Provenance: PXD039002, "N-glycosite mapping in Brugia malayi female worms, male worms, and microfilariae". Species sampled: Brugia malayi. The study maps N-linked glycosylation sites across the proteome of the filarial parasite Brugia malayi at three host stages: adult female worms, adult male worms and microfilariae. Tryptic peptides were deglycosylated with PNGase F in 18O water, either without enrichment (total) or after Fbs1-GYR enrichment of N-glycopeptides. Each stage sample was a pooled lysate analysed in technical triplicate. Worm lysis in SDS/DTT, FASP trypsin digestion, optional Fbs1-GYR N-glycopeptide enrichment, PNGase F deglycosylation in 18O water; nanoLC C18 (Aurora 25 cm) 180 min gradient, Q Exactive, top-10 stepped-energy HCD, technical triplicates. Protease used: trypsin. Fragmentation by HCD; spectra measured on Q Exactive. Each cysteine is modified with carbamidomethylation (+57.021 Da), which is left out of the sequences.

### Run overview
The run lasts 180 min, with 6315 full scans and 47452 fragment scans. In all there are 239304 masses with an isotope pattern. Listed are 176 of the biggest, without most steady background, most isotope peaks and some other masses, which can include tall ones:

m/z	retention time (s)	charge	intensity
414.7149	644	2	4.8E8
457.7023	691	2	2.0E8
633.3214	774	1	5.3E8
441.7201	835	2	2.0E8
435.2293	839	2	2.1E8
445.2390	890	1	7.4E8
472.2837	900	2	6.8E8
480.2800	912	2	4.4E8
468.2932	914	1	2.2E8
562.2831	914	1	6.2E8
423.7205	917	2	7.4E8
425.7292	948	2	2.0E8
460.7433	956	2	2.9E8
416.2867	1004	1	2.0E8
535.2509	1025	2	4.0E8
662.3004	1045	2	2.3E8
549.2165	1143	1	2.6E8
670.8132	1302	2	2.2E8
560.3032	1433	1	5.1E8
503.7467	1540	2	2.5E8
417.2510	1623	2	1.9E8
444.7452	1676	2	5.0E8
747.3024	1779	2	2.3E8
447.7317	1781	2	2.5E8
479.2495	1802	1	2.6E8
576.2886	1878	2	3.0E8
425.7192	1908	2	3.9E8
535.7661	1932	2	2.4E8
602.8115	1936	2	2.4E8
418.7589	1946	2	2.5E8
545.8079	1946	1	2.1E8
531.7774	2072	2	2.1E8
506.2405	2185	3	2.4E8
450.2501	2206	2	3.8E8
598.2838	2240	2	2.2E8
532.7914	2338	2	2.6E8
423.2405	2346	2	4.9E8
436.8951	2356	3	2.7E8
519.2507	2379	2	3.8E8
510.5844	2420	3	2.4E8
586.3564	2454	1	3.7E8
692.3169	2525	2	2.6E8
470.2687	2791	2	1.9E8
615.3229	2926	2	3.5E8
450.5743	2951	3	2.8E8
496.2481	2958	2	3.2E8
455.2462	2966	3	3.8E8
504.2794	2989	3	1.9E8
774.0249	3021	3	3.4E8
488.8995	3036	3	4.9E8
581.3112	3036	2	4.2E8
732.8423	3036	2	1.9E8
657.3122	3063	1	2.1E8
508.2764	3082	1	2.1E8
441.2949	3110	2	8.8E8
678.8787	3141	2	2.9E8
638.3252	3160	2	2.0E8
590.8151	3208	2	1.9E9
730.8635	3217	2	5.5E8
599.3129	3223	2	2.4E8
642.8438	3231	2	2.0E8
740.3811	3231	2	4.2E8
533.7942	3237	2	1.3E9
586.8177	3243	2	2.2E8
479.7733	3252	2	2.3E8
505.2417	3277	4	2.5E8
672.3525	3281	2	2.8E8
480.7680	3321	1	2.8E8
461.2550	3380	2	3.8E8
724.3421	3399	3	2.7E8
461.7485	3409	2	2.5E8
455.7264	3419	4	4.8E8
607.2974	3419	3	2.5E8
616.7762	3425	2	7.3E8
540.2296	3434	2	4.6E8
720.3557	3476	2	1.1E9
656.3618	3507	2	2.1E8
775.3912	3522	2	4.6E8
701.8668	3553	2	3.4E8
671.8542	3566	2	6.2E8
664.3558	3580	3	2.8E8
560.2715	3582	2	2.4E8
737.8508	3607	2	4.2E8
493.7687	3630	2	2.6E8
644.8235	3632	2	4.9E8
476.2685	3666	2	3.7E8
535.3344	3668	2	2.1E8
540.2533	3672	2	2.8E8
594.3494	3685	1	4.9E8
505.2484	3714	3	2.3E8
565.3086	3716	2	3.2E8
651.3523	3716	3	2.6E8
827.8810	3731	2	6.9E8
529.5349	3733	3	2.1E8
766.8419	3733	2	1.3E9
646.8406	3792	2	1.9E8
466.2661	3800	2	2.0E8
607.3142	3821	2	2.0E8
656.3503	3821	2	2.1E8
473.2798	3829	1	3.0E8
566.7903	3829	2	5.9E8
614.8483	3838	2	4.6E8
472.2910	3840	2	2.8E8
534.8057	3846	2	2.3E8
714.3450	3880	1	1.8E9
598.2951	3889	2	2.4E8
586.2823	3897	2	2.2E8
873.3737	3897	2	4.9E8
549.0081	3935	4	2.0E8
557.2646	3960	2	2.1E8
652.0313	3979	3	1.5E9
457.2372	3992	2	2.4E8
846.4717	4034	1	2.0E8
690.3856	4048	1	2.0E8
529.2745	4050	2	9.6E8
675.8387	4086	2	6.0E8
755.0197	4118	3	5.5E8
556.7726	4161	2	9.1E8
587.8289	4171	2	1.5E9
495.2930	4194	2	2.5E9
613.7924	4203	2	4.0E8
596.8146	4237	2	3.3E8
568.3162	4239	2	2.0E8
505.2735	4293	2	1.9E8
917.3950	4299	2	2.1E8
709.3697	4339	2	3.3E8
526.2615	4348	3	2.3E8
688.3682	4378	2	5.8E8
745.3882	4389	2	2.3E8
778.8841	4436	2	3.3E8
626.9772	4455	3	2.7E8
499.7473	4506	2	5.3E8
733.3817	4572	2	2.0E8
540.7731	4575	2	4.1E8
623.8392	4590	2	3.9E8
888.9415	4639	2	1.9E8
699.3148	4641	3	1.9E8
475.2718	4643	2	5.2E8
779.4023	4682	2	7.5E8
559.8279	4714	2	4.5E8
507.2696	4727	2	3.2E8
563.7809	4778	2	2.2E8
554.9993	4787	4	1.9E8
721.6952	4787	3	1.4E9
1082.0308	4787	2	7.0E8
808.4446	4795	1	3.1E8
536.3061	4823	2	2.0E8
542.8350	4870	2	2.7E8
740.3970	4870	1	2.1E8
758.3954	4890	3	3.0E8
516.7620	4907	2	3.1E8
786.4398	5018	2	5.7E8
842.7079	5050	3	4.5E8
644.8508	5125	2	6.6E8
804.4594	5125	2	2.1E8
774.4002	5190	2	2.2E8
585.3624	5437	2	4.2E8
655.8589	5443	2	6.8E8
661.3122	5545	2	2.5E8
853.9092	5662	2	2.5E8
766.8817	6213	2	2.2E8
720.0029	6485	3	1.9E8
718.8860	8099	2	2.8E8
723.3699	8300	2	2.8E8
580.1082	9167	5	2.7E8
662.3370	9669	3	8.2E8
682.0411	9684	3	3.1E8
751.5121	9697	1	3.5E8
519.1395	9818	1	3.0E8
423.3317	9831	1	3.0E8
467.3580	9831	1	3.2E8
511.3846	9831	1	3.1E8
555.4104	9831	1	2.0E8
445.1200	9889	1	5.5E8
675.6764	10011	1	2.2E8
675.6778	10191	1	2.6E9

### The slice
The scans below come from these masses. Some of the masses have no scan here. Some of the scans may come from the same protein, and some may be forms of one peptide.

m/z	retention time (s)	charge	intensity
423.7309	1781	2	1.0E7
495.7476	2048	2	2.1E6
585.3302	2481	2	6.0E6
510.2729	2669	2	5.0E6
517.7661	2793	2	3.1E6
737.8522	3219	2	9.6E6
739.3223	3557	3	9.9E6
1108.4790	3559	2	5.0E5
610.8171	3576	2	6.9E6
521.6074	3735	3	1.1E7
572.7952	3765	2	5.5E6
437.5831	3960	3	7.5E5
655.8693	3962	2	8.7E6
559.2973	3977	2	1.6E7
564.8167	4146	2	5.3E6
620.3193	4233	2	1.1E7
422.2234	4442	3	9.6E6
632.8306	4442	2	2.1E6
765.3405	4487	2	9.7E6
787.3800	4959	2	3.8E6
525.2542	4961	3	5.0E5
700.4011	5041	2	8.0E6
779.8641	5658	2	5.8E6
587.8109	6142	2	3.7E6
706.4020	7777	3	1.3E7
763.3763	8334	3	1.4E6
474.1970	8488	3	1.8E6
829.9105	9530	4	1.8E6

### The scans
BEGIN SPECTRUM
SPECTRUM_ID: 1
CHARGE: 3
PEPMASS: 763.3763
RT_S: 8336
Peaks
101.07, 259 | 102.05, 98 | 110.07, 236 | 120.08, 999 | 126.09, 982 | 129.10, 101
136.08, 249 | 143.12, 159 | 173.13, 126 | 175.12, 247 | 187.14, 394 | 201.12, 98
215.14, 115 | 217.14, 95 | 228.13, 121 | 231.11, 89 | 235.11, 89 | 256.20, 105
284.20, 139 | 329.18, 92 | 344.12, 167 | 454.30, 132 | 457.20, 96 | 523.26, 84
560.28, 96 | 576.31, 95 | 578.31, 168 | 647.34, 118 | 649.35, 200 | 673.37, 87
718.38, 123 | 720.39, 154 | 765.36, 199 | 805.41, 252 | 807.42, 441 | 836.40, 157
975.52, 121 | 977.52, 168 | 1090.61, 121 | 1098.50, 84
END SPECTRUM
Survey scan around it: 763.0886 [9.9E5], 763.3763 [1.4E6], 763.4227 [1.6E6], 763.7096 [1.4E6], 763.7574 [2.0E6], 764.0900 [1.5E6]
Interpreted peaks: 175.12 y1, 523.26 y4, 765.36 y6, 836.40 y7, 1098.50 y9, 560.28 b5, 673.37 b6, 454.30 int(QVLI), 101.07 immonium Q, 102.05 immonium E, 120.08 immonium F, 136.08 immonium Y
Interpretation: FGQQVLIQFEDFANQNAYR, high

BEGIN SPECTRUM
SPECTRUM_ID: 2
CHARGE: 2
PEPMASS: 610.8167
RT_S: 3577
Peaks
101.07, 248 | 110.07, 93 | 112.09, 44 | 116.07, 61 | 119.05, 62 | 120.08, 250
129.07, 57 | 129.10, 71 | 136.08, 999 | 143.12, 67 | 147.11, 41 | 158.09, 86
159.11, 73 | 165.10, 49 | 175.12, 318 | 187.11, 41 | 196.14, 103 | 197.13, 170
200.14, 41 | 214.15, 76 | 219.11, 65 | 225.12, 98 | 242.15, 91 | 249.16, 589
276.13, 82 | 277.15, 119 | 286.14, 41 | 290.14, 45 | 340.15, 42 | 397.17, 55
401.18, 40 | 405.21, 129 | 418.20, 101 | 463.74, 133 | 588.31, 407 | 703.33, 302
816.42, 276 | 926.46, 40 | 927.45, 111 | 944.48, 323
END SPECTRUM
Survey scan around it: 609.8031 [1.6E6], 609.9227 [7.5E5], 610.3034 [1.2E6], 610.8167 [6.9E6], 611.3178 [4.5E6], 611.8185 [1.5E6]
Interpreted peaks: 175.12 y1, 290.14 y2, 418.20 y3, 588.31 y5, 703.33 y6, 816.42 y7, 944.48 y8, 277.15 b2, 405.21 b3, 158.09 y1-NH3, 401.18 y3-NH3, 926.46 y8-H2O, 927.45 y8-NH3, 463.74 y8-H2O++, 249.16 a2, 214.15 int(IQ-CO), 242.15 int(IQ), 286.14 int(LDG), 101.07 immonium Q, 112.09 immonium R-NH3, 136.08 immonium Y
Interpretation: YIQLDGLQDR, very high

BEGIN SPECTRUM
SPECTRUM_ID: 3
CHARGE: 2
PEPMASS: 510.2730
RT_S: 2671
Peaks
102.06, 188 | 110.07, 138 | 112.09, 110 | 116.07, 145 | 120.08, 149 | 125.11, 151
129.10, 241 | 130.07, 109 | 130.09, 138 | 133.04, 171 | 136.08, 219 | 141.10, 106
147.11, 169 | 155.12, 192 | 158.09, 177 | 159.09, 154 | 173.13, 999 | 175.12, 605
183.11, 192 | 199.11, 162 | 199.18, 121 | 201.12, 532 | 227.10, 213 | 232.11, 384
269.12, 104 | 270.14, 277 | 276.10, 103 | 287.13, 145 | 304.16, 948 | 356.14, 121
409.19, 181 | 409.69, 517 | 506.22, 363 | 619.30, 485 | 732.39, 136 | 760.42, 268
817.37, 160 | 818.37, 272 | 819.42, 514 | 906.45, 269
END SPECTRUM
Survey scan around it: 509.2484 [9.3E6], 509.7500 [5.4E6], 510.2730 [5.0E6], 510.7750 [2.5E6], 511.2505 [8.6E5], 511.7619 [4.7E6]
Interpreted peaks: 175.12 y1, 304.16 y2, 506.22 y4, 619.30 y5, 732.39 y6, 819.42 y7, 906.45 y8, 201.12 b2, 158.09 y1-NH3, 287.13 y2-NH3, 183.11 b2-H2O, 270.14 b3-H2O, 173.13 a2, 102.06 immonium E, 112.09 immonium R-NH3
Interpretation: LSSLLSDER, very high

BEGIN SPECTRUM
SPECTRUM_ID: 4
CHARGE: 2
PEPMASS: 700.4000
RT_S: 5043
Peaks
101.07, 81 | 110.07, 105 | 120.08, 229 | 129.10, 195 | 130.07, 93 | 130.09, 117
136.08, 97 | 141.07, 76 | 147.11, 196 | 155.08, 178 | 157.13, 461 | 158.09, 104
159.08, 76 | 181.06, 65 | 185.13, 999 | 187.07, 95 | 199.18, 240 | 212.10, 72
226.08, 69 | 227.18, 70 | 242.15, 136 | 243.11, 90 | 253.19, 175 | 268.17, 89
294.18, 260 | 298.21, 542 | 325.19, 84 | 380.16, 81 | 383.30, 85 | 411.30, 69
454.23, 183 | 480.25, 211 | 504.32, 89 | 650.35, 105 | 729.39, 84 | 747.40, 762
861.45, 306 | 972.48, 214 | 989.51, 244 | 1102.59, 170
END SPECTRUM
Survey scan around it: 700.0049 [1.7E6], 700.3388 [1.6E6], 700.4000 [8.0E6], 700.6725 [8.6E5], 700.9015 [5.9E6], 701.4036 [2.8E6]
Interpreted peaks: 147.11 y1, 294.18 y2, 480.25 y4, 650.35 y6, 747.40 y7, 861.45 y8, 989.51 y9, 1102.59 y10, 185.13 b2, 298.21 b3, 411.30 b4, 129.10 y1-H2O, 130.09 y1-NH3, 729.39 y7-H2O, 972.48 y9-NH3, 157.13 a2, 383.30 a4, 155.08 int(PG), 159.08 int(GE-CO), 187.07 int(GE), 199.18 int(LI-CO), 212.10 int(NP), 227.18 int(LI), 242.15 int(IQ), 243.11 int(QN), 268.17 int(PGL), 325.19 int(PGLG), 454.23 int(PGLGE), 101.07 immonium Q, 120.08 immonium F
Interpretation: IALIQNPGLGEFK, very high

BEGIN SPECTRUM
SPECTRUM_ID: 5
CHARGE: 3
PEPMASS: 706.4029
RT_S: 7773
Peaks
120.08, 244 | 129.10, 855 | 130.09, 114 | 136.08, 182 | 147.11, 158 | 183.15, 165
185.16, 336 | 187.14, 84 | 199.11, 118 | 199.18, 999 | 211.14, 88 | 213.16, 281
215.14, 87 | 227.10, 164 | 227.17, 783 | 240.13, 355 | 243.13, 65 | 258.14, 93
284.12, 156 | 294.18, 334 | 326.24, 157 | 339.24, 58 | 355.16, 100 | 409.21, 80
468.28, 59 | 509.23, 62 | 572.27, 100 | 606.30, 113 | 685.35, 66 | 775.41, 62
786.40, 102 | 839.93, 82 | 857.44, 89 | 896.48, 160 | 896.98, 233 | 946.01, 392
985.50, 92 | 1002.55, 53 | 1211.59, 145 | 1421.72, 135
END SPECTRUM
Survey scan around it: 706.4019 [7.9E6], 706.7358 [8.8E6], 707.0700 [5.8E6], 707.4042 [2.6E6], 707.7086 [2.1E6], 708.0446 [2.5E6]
Interpreted peaks: 147.11 y1, 294.18 y2, 409.21 y3, 572.27 y4, 685.35 y5, 786.40 y6, 857.44 y7, 985.50 y9, 1211.59 y11, 606.30 y11++, 1421.72 y13, 775.41 y14++, 839.93 y15++, 896.48 y16++, 946.01 y17++, 1002.55 y18++, 227.17 b2, 326.24 b3, 129.10 y1-H2O, 130.09 y1-NH3, 199.18 a2, 183.15 int(PL-CO), 185.16 int(LV-CO), 187.14 int(TL-CO), 199.11 int(PE-CO), 211.14 int(PL), 213.16 int(LV), 215.14 int(TL), 227.10 int(PE), 240.13 int(EK-H2O), 243.13 int(LE), 258.14 int(EK), 284.12 int(PEG), 339.24 int(KPL), 355.16 int(PEGA), 468.28 int(LEKP), 120.08 immonium F, 136.08 immonium Y, 896.98 y16++ isotope
Interpretation: ILVLEKPLPEGAATLYDFK, very high

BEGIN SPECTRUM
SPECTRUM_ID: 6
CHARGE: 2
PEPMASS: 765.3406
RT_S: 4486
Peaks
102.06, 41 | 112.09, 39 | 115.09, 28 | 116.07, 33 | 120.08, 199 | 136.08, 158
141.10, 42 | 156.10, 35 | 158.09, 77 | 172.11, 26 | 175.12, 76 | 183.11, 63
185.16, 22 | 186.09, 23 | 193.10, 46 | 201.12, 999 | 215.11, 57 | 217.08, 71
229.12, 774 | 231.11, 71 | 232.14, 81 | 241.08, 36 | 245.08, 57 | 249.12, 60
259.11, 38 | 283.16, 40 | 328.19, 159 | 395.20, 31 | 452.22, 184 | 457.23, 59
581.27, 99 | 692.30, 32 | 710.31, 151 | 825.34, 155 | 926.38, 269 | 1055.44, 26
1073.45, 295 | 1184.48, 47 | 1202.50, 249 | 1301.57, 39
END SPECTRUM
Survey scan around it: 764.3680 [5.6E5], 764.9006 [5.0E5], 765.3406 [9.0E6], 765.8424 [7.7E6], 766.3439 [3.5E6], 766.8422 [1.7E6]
Interpreted peaks: 175.12 y1, 232.14 y2, 395.20 y3, 452.22 y4, 581.27 y5, 710.31 y6, 825.34 y7, 926.38 y8, 1073.45 y9, 1202.50 y10, 1301.57 y11, 229.12 b2, 328.19 b3, 457.23 b4, 158.09 y1-NH3, 215.11 y2-NH3, 692.30 y6-H2O, 1055.44 y9-H2O, 1184.48 y10-H2O, 201.12 a2, 217.08 int(TD), 231.11 int(FT-H2O), 245.08 int(DE), 249.12 int(FT), 102.06 immonium E, 112.09 immonium R-NH3, 120.08 immonium F, 136.08 immonium Y
Interpretation: DLVEFTDEEGYGR, very high

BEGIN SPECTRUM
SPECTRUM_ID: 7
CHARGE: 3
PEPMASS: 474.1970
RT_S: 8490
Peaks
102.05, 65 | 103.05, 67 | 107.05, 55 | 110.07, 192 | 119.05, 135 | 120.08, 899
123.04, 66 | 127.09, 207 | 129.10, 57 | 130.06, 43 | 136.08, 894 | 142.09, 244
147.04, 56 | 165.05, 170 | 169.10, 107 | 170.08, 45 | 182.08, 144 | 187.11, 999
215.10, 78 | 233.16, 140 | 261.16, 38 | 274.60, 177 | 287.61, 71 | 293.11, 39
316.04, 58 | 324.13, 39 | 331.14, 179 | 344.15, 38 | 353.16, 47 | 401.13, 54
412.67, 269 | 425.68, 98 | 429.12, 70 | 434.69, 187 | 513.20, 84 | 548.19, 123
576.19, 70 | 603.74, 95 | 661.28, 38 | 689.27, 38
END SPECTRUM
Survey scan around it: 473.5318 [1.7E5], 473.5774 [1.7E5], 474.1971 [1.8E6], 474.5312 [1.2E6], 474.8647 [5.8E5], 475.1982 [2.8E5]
Interpreted peaks: none
Interpretation: no reliable match

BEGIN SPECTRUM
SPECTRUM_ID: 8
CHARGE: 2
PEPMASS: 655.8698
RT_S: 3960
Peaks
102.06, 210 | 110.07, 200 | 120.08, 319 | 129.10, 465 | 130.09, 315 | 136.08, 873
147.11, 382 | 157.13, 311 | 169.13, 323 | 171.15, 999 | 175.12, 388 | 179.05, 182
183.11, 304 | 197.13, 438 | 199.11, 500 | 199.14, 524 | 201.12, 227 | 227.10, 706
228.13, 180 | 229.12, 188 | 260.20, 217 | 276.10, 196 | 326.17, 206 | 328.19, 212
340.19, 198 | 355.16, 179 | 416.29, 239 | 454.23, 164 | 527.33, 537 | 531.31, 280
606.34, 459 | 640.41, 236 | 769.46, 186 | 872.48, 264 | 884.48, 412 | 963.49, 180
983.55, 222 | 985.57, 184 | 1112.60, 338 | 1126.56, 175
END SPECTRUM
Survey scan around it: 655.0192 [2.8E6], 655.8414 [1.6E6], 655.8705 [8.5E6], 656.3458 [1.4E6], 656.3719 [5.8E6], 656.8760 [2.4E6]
Interpreted peaks: 175.12 y1, 527.33 y5, 640.41 y6, 769.46 y7, 884.48 y8, 983.55 y9, 1112.60 y10, 606.34 y11++, 199.14 b2, 328.19 b3, 171.15 a2, 102.06 immonium E
Interpretation: VVEVDEIGPVVR, very high

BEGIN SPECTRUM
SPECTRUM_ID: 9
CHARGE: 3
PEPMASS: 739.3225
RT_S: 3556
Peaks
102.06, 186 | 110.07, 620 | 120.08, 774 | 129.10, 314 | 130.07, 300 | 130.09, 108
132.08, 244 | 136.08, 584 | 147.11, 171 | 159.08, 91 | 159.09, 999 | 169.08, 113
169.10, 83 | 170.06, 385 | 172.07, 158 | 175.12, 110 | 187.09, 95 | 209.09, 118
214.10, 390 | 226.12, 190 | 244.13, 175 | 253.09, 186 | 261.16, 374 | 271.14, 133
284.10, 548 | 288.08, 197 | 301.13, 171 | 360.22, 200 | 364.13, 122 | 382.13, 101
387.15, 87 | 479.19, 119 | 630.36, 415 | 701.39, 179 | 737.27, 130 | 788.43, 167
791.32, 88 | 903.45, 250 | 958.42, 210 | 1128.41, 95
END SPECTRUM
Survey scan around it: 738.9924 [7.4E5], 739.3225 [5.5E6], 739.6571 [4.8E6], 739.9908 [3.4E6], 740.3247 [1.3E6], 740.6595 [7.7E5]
Interpreted peaks: 147.11 y1, 261.16 y2, 360.22 y3, 630.36 y6, 701.39 y7, 788.43 y8, 903.45 y9, 958.42 y17++, 301.13 b2, 129.10 y1-H2O, 130.09 y1-NH3, 244.13 y2-NH3, 284.10 b2-NH3, 159.08 int(SA), 172.07 int(GN), 253.09 int(HD), 271.14 int(GNV), 364.13 int(EHD-H2O), 382.13 int(EHD), 479.19 int(PEHD), 737.27 int(PEHDEE), 102.06 immonium E, 110.07 immonium H, 120.08 immonium F, 159.09 immonium W
Interpretation: WNPEHDEEFEDSAGNVVNK, high

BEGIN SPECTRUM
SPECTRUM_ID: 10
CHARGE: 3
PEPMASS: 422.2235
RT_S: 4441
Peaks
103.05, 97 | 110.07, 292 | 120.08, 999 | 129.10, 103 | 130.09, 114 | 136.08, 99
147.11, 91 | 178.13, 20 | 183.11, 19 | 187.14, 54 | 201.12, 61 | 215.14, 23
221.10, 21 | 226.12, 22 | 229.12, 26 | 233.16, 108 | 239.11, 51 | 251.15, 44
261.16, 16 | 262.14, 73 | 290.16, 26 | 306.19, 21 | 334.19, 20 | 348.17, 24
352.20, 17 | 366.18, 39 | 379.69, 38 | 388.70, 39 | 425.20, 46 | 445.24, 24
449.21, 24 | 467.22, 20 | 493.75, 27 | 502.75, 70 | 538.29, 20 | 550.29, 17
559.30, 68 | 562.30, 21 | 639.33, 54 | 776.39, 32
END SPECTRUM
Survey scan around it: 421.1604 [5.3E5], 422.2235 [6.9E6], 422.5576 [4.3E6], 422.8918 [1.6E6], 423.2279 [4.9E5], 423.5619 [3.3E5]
Interpreted peaks: 147.11 y1, 262.14 y2, 425.20 y3, 538.29 y4, 639.33 y5, 776.39 y6, 388.70 y6++, 445.24 y7++, 502.75 y8++, 559.30 y9++, 261.16 b2, 129.10 y1-H2O, 130.09 y1-NH3, 379.69 y6-H2O++, 493.75 y8-H2O++, 550.29 y9-H2O++, 233.16 a2, 187.14 int(TL-CO), 201.12 int(LD-CO), 215.14 int(TL), 221.10 int(HT-H2O), 229.12 int(LD), 239.11 int(HT), 251.15 int(LH), 334.19 int(LHT-H2O), 352.20 int(LHT), 366.18 int(DLH), 467.22 int(DLHT), 110.07 immonium H, 120.08 immonium F, 136.08 immonium Y
Interpretation: FLDLHTLYDK, very high

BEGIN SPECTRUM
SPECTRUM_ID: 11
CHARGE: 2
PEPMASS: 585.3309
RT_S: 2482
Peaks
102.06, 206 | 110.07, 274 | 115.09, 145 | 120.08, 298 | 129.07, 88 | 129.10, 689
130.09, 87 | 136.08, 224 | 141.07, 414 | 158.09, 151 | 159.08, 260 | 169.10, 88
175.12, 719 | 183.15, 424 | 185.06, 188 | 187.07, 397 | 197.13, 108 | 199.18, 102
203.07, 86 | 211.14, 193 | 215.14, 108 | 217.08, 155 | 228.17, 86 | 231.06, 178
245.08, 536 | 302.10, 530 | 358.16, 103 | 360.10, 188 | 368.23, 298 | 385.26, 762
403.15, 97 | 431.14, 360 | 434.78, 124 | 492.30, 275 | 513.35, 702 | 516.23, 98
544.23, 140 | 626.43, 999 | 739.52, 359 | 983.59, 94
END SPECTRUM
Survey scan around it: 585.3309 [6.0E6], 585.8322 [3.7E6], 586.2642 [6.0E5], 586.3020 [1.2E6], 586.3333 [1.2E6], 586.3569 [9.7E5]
Interpreted peaks: 175.12 y1, 385.26 y3, 513.35 y4, 626.43 y5, 739.52 y6, 434.78 y7++, 983.59 y8, 492.30 y8++, 187.07 b2, 302.10 b3, 431.14 b4, 544.23 b5, 158.09 y1-NH3, 368.23 y3-NH3, 159.08 a2, 403.15 a4, 516.23 a5, 183.15 int(PI-CO), 203.07 int(DD-CO), 211.14 int(PI), 217.08 int(DE-CO), 231.06 int(DD), 245.08 int(DE), 358.16 int(DEI), 360.10 int(DDE), 102.06 immonium E
Interpretation: ADDEIIKPIR, very high

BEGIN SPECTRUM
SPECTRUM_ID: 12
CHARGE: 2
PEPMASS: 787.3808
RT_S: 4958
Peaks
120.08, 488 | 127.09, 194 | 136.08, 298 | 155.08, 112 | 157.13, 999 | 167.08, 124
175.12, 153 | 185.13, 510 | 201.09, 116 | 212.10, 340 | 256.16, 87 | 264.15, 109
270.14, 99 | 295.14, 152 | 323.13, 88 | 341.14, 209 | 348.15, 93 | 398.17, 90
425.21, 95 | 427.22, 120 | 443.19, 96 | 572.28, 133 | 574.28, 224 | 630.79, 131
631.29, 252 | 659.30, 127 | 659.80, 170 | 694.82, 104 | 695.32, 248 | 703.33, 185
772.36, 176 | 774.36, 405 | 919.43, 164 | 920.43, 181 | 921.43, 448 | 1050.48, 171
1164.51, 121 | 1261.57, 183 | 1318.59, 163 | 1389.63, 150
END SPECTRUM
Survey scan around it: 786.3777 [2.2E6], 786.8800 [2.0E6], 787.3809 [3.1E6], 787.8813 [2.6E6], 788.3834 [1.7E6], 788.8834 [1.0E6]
Interpreted peaks: 175.12 y1, 425.21 y3, 572.28 y4, 772.36 y6, 919.43 y7, 185.13 b2, 256.16 b3, 157.13 a2, 323.13 int(PNE-H2O), 341.14 int(PNE), 348.15 int(EFA), 398.17 int(GPNE), 120.08 immonium F, 136.08 immonium Y, 920.43 y7 isotope, 921.43 y7 2nd isotope
Interpretation: AIAGPNEFAEFYSR selected as M+2, high

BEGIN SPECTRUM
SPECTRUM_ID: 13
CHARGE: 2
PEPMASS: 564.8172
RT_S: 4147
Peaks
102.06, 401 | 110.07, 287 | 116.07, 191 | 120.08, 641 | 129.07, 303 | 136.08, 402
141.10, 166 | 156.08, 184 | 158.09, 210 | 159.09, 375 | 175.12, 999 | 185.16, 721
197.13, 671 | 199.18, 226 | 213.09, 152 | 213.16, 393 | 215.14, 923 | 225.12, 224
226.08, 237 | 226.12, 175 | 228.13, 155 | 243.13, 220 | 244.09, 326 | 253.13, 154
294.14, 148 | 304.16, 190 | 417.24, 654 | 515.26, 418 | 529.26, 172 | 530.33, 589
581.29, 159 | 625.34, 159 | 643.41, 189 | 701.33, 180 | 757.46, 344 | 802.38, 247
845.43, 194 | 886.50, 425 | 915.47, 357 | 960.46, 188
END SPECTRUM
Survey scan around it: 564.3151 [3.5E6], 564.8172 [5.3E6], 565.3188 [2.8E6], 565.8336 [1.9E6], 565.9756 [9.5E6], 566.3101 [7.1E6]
Interpreted peaks: 175.12 y1, 304.16 y2, 417.24 y3, 530.33 y4, 643.41 y5, 757.46 y6, 886.50 y7, 243.13 b2, 158.09 y1-NH3, 225.12 b2-H2O, 581.29 b5-H2O, 102.06 a1, 215.14 a2, 226.08 int(EN-H2O), 228.13 int(NL), 244.09 int(EN)
Interpretation: EIENLILER, very high

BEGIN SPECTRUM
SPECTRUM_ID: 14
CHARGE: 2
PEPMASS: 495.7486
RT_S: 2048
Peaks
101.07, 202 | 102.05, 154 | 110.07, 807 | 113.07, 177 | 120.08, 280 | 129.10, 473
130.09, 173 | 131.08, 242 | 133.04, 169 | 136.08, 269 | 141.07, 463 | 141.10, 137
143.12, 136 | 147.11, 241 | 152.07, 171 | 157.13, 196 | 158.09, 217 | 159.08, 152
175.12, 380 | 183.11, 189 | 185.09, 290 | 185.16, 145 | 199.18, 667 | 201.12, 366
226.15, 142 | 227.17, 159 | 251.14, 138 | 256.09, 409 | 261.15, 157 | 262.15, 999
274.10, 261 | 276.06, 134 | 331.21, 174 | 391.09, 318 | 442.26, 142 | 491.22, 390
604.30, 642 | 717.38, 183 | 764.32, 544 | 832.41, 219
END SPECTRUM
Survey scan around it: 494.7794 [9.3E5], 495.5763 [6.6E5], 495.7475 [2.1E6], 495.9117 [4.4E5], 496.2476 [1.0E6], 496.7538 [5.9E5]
Interpreted peaks: 175.12 y1, 262.15 y2, 491.22 y4, 604.30 y5, 717.38 y6, 832.41 y7, 159.08 b2, 274.10 b3, 158.09 y1-NH3, 141.07 b2-H2O, 256.09 b3-H2O, 131.08 a2
Interpretation: GTDLLNDSR, high

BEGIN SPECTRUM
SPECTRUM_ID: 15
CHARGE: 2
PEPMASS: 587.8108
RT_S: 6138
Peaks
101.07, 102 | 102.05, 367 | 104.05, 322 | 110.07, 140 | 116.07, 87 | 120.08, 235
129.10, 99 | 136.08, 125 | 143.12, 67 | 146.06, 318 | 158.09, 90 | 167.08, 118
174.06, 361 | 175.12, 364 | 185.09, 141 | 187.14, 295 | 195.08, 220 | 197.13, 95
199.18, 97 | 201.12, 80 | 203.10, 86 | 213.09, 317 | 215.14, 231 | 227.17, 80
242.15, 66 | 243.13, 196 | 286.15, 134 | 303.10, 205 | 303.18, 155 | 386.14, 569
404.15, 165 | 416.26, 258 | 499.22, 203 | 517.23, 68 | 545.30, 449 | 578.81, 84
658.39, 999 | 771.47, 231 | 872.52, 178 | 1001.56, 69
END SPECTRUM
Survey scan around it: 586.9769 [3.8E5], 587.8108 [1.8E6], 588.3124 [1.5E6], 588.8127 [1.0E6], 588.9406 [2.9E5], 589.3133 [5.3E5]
Interpreted peaks: 175.12 y1, 303.18 y2, 416.26 y3, 545.30 y4, 658.39 y5, 771.47 y6, 872.52 y7, 1001.56 y8, 174.06 b1, 303.10 b2, 404.15 b3, 517.23 b4, 158.09 y1-NH3, 286.15 y2-NH3, 386.14 b3-H2O, 499.22 b4-H2O, 146.06 a1, 578.81 precursor-H2O++, 187.14 int(TI-CO), 197.13 int(TI-H2O), 199.18 int(IL-CO), 215.14 int(TI), 227.17 int(IL), 242.15 int(IQ), 243.13 int(LE), 101.07 immonium Q, 102.05 immonium E, 104.05 immonium M
Interpretation: [+42.0106]-METILEIQR, very high

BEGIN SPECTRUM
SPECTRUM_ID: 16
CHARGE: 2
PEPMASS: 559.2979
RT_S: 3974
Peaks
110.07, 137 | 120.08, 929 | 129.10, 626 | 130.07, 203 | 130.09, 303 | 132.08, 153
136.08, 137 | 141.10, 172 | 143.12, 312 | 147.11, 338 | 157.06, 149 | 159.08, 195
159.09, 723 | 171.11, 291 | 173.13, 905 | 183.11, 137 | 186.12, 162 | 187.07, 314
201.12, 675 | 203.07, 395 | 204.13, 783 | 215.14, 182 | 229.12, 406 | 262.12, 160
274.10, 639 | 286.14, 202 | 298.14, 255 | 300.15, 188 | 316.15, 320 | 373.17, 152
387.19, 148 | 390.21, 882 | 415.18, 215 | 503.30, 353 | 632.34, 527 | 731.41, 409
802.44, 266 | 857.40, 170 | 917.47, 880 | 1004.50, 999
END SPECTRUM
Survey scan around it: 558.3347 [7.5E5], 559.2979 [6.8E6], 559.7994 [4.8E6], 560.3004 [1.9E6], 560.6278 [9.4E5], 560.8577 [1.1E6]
Interpreted peaks: 147.11 y1, 204.13 y2, 390.21 y3, 503.30 y4, 632.34 y5, 731.41 y6, 802.44 y7, 917.47 y8, 1004.50 y9, 201.12 b2, 316.15 b3, 387.19 b4, 129.10 y1-H2O, 130.09 y1-NH3, 186.12 y2-H2O, 183.11 b2-H2O, 298.14 b3-H2O, 173.13 a2, 143.12 int(AV-CO), 159.08 int(DA-CO), 171.11 int(AV), 187.07 int(DA), 203.07 int(SD), 229.12 int(VE), 274.10 int(SDA), 286.14 int(DAV), 300.15 int(AVE), 373.17 int(SDAV), 415.18 int(DAVE), 159.09 immonium W
Interpretation: ISDAVELWGK, very high

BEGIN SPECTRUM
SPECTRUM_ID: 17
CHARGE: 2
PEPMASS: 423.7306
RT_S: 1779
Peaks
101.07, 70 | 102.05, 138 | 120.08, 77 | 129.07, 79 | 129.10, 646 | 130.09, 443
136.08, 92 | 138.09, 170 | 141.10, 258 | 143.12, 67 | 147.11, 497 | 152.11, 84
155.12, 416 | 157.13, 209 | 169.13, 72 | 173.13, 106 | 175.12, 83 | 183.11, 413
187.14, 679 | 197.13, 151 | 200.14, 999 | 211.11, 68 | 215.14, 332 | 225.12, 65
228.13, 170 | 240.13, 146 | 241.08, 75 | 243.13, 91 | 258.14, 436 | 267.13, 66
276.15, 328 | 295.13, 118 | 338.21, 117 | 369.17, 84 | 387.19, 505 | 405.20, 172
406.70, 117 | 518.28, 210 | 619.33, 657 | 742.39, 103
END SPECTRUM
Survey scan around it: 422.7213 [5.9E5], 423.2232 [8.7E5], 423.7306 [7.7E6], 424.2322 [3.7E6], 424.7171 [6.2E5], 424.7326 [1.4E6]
Interpreted peaks: 147.11 y1, 276.15 y2, 405.20 y3, 518.28 y4, 619.33 y5, 228.13 b2, 129.10 y1-H2O, 130.09 y1-NH3, 258.14 y2-H2O, 387.19 y3-H2O, 211.11 b2-NH3, 200.14 a2, 187.14 int(LT-CO), 197.13 int(LT-H2O), 215.14 int(LT), 225.12 int(IE-H2O), 243.13 int(IE), 102.05 immonium E
Interpretation: NLTIEEK, high

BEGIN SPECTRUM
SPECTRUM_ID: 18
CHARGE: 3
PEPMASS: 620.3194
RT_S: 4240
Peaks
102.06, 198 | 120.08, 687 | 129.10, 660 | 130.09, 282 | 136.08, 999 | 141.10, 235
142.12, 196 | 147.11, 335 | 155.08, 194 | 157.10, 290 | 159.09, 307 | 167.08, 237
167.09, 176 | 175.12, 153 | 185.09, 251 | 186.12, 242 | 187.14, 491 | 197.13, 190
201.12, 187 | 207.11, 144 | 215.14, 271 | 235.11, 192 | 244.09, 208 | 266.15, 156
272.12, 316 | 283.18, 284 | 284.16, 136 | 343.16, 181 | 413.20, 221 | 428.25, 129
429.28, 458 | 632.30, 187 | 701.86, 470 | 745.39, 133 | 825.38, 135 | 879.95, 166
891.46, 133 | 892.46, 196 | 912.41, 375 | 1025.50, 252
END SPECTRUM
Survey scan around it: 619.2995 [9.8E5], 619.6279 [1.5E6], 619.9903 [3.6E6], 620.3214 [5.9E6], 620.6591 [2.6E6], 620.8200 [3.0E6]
Interpreted peaks: none
Interpretation: unknown

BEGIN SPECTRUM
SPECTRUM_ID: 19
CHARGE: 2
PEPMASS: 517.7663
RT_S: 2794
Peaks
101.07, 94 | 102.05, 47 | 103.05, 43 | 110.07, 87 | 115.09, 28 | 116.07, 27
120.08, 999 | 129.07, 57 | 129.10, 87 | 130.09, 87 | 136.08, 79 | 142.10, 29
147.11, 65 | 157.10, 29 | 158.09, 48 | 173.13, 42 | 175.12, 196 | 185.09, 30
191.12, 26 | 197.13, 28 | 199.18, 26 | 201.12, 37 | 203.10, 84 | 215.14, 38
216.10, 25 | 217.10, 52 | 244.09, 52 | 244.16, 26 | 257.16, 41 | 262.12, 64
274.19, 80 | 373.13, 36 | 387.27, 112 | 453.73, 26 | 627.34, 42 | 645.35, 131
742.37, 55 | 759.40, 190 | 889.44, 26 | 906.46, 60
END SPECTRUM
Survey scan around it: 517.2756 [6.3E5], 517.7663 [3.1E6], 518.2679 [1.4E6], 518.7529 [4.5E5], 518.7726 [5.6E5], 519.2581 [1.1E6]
Interpreted peaks: 175.12 y1, 274.19 y2, 387.27 y3, 645.35 y5, 759.40 y6, 906.46 y7, 453.73 y7++, 129.07 b2, 158.09 y1-NH3, 257.16 y2-NH3, 627.34 y5-H2O, 742.37 y6-NH3, 889.44 y7-NH3, 101.07 a2, 216.10 int(NE-CO), 244.09 int(NE), 262.12 int(FN), 373.13 int(NEE), 102.05 immonium E, 120.08 immonium F
Interpretation: GAFNEEIVR, very high

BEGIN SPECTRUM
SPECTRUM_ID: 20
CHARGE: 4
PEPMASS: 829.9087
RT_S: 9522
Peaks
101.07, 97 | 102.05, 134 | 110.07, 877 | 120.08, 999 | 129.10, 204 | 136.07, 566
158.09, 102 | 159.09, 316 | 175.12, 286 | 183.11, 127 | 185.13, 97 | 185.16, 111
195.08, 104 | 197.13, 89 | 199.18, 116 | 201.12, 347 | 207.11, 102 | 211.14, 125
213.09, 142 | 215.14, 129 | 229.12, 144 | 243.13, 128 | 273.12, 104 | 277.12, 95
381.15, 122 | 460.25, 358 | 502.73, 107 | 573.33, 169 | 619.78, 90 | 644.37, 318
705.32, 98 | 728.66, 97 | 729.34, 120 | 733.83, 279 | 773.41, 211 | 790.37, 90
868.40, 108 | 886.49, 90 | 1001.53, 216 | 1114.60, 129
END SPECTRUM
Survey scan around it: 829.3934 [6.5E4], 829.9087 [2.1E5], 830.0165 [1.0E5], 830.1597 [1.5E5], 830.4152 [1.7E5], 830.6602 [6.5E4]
Interpreted peaks: 175.12 y1, 460.25 y4, 573.33 y5, 644.37 y6, 773.41 y7, 886.49 y8, 1001.53 y9, 1114.60 y10, 381.15 b3, 502.73 b10++, 619.78 b12++, 733.83 b14++, 790.37 b15++, 158.09 y1-NH3, 273.12 y2-NH3, 705.32 b7-H2O, 868.40 b17-H2O++, 183.11 int(LS-H2O), 185.13 int(AL), 201.12 int(LS), 215.14 int(LE-CO), 229.12 int(LD), 243.13 int(LE), 277.12 int(FE), 101.07 immonium Q, 102.05 immonium E, 110.07 immonium H, 120.08 immonium F, 136.07 immonium Y
Interpretation: DQHSALAHSGAYLDLSSFETAIDLEALGLDR selected as M+1, high

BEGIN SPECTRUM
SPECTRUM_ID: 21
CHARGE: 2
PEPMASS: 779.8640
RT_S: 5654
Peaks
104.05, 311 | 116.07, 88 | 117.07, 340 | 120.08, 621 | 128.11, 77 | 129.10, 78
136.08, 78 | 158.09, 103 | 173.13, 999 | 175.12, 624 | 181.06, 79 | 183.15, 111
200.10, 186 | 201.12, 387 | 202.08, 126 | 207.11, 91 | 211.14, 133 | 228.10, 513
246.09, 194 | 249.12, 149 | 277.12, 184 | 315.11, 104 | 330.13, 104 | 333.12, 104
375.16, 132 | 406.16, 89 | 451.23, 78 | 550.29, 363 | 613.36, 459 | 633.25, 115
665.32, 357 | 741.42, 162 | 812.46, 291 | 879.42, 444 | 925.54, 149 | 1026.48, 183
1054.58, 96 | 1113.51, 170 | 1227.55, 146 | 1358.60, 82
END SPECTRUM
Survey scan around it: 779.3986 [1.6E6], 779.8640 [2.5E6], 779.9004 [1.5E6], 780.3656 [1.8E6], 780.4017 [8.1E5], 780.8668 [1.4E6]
Interpreted peaks: none
Interpretation: none found

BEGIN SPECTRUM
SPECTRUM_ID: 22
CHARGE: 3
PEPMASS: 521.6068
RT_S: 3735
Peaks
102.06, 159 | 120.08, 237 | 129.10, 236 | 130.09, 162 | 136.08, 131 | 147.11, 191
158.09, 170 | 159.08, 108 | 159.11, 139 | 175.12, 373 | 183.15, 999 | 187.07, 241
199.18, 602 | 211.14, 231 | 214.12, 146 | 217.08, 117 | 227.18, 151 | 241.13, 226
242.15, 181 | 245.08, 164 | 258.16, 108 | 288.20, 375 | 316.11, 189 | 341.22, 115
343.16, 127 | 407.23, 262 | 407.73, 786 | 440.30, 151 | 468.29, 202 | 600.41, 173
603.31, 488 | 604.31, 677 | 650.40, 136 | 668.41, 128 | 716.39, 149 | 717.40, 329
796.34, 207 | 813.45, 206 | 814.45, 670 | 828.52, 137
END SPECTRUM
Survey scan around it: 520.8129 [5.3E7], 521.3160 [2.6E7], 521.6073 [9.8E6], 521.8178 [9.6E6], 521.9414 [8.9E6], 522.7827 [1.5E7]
Interpreted peaks: 147.11 y1, 796.34 y6, 258.16 b2, 468.29 b4, 668.41 b6, 129.10 y1-H2O, 130.09 y1-NH3, 241.13 b2-NH3, 650.40 b6-H2O, 440.30 a4, 102.06 immonium E, 120.08 immonium F
Interpretation: TRPLLSVDEEFEK, high

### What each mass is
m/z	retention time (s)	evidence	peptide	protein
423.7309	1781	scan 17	NLTIEEK	bma-cox-4
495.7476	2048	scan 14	GTDLLNDSR	bma-men-1
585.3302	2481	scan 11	ADDEIIKPIR	bma-cox-4
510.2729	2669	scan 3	LSSLLSDER	bma-prp-9
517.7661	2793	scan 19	GAFNEEIVR	bma-men-1
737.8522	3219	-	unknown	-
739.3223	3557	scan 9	WNPEHDEEFEDSAGNVVNK	bma-prp-9
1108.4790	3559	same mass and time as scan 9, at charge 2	WNPEHDEEFEDSAGNVVNK	bma-prp-9
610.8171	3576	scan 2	YIQLDGLQDR	bma-men-1
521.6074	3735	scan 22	TRPLLSVDEEFEK	bma-prp-9
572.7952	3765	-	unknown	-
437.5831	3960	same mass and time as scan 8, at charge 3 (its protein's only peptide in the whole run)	VVEVDEIGPVVR	Bma-tag-214 (rests on one peptide)
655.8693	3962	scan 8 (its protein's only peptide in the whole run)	VVEVDEIGPVVR	Bma-tag-214 (rests on one peptide)
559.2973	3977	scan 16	ISDAVELWGK	bma-prp-9
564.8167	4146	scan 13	EIENLILER	bma-isy-1
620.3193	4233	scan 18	unknown	-
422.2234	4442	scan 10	FLDLHTLYDK	bma-prp-9
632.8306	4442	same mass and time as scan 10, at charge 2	FLDLHTLYDK	bma-prp-9
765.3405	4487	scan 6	DLVEFTDEEGYGR	bma-prp-9
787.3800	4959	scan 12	AIAGPNEFAEFYSR selected as M+2	bma-prp-9
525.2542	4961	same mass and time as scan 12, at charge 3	AIAGPNEFAEFYSR selected as M+2	bma-prp-9
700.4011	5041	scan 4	IALIQNPGLGEFK	bma-isy-1
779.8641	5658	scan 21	unknown	-
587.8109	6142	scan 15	[+42.0106]-METILEIQR	bma-prp-9
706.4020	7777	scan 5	ILVLEKPLPEGAATLYDFK	bma-cox-4
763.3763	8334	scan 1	FGQQVLIQFEDFANQNAYR	bma-men-1
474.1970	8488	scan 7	unknown	-
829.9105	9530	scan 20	DQHSALAHSGAYLDLSSFETAIDLEALGLDR selected as M+1	bma-prp-9

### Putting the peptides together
- Scans 1, 2, 14 and 19: 4 peptides of Malic enzyme (bma-men-1, A0A0J9XR90). These scans cover residues 68-76, 125-134, 291-309 and 439-447 of its 634 residues.
- Scans 3, 6, 9, 10, 12, 15, 16, 20 and 22: 9 peptides of Bm13962 (bma-prp-9, A0A0H5S6U1). These scans cover residues 1-9, 74-87, 126-148, 201-213, 233-263, 329-337, 450-459 and 469-487 of its 499 residues.
- Scans 4 and 13: 2 peptides of Bm4297, isoform b (bma-isy-1, A0A0K0JE14). These scans cover residues 58-70 and 248-256 of its 272 residues.
- Scans 5, 11 and 17: 3 peptides of Cytochrome c oxidase subunit 4 (bma-cox-4, A0A0J9XP44). These scans cover residues 70-79, 88-94 and 161-179 of its 185 residues.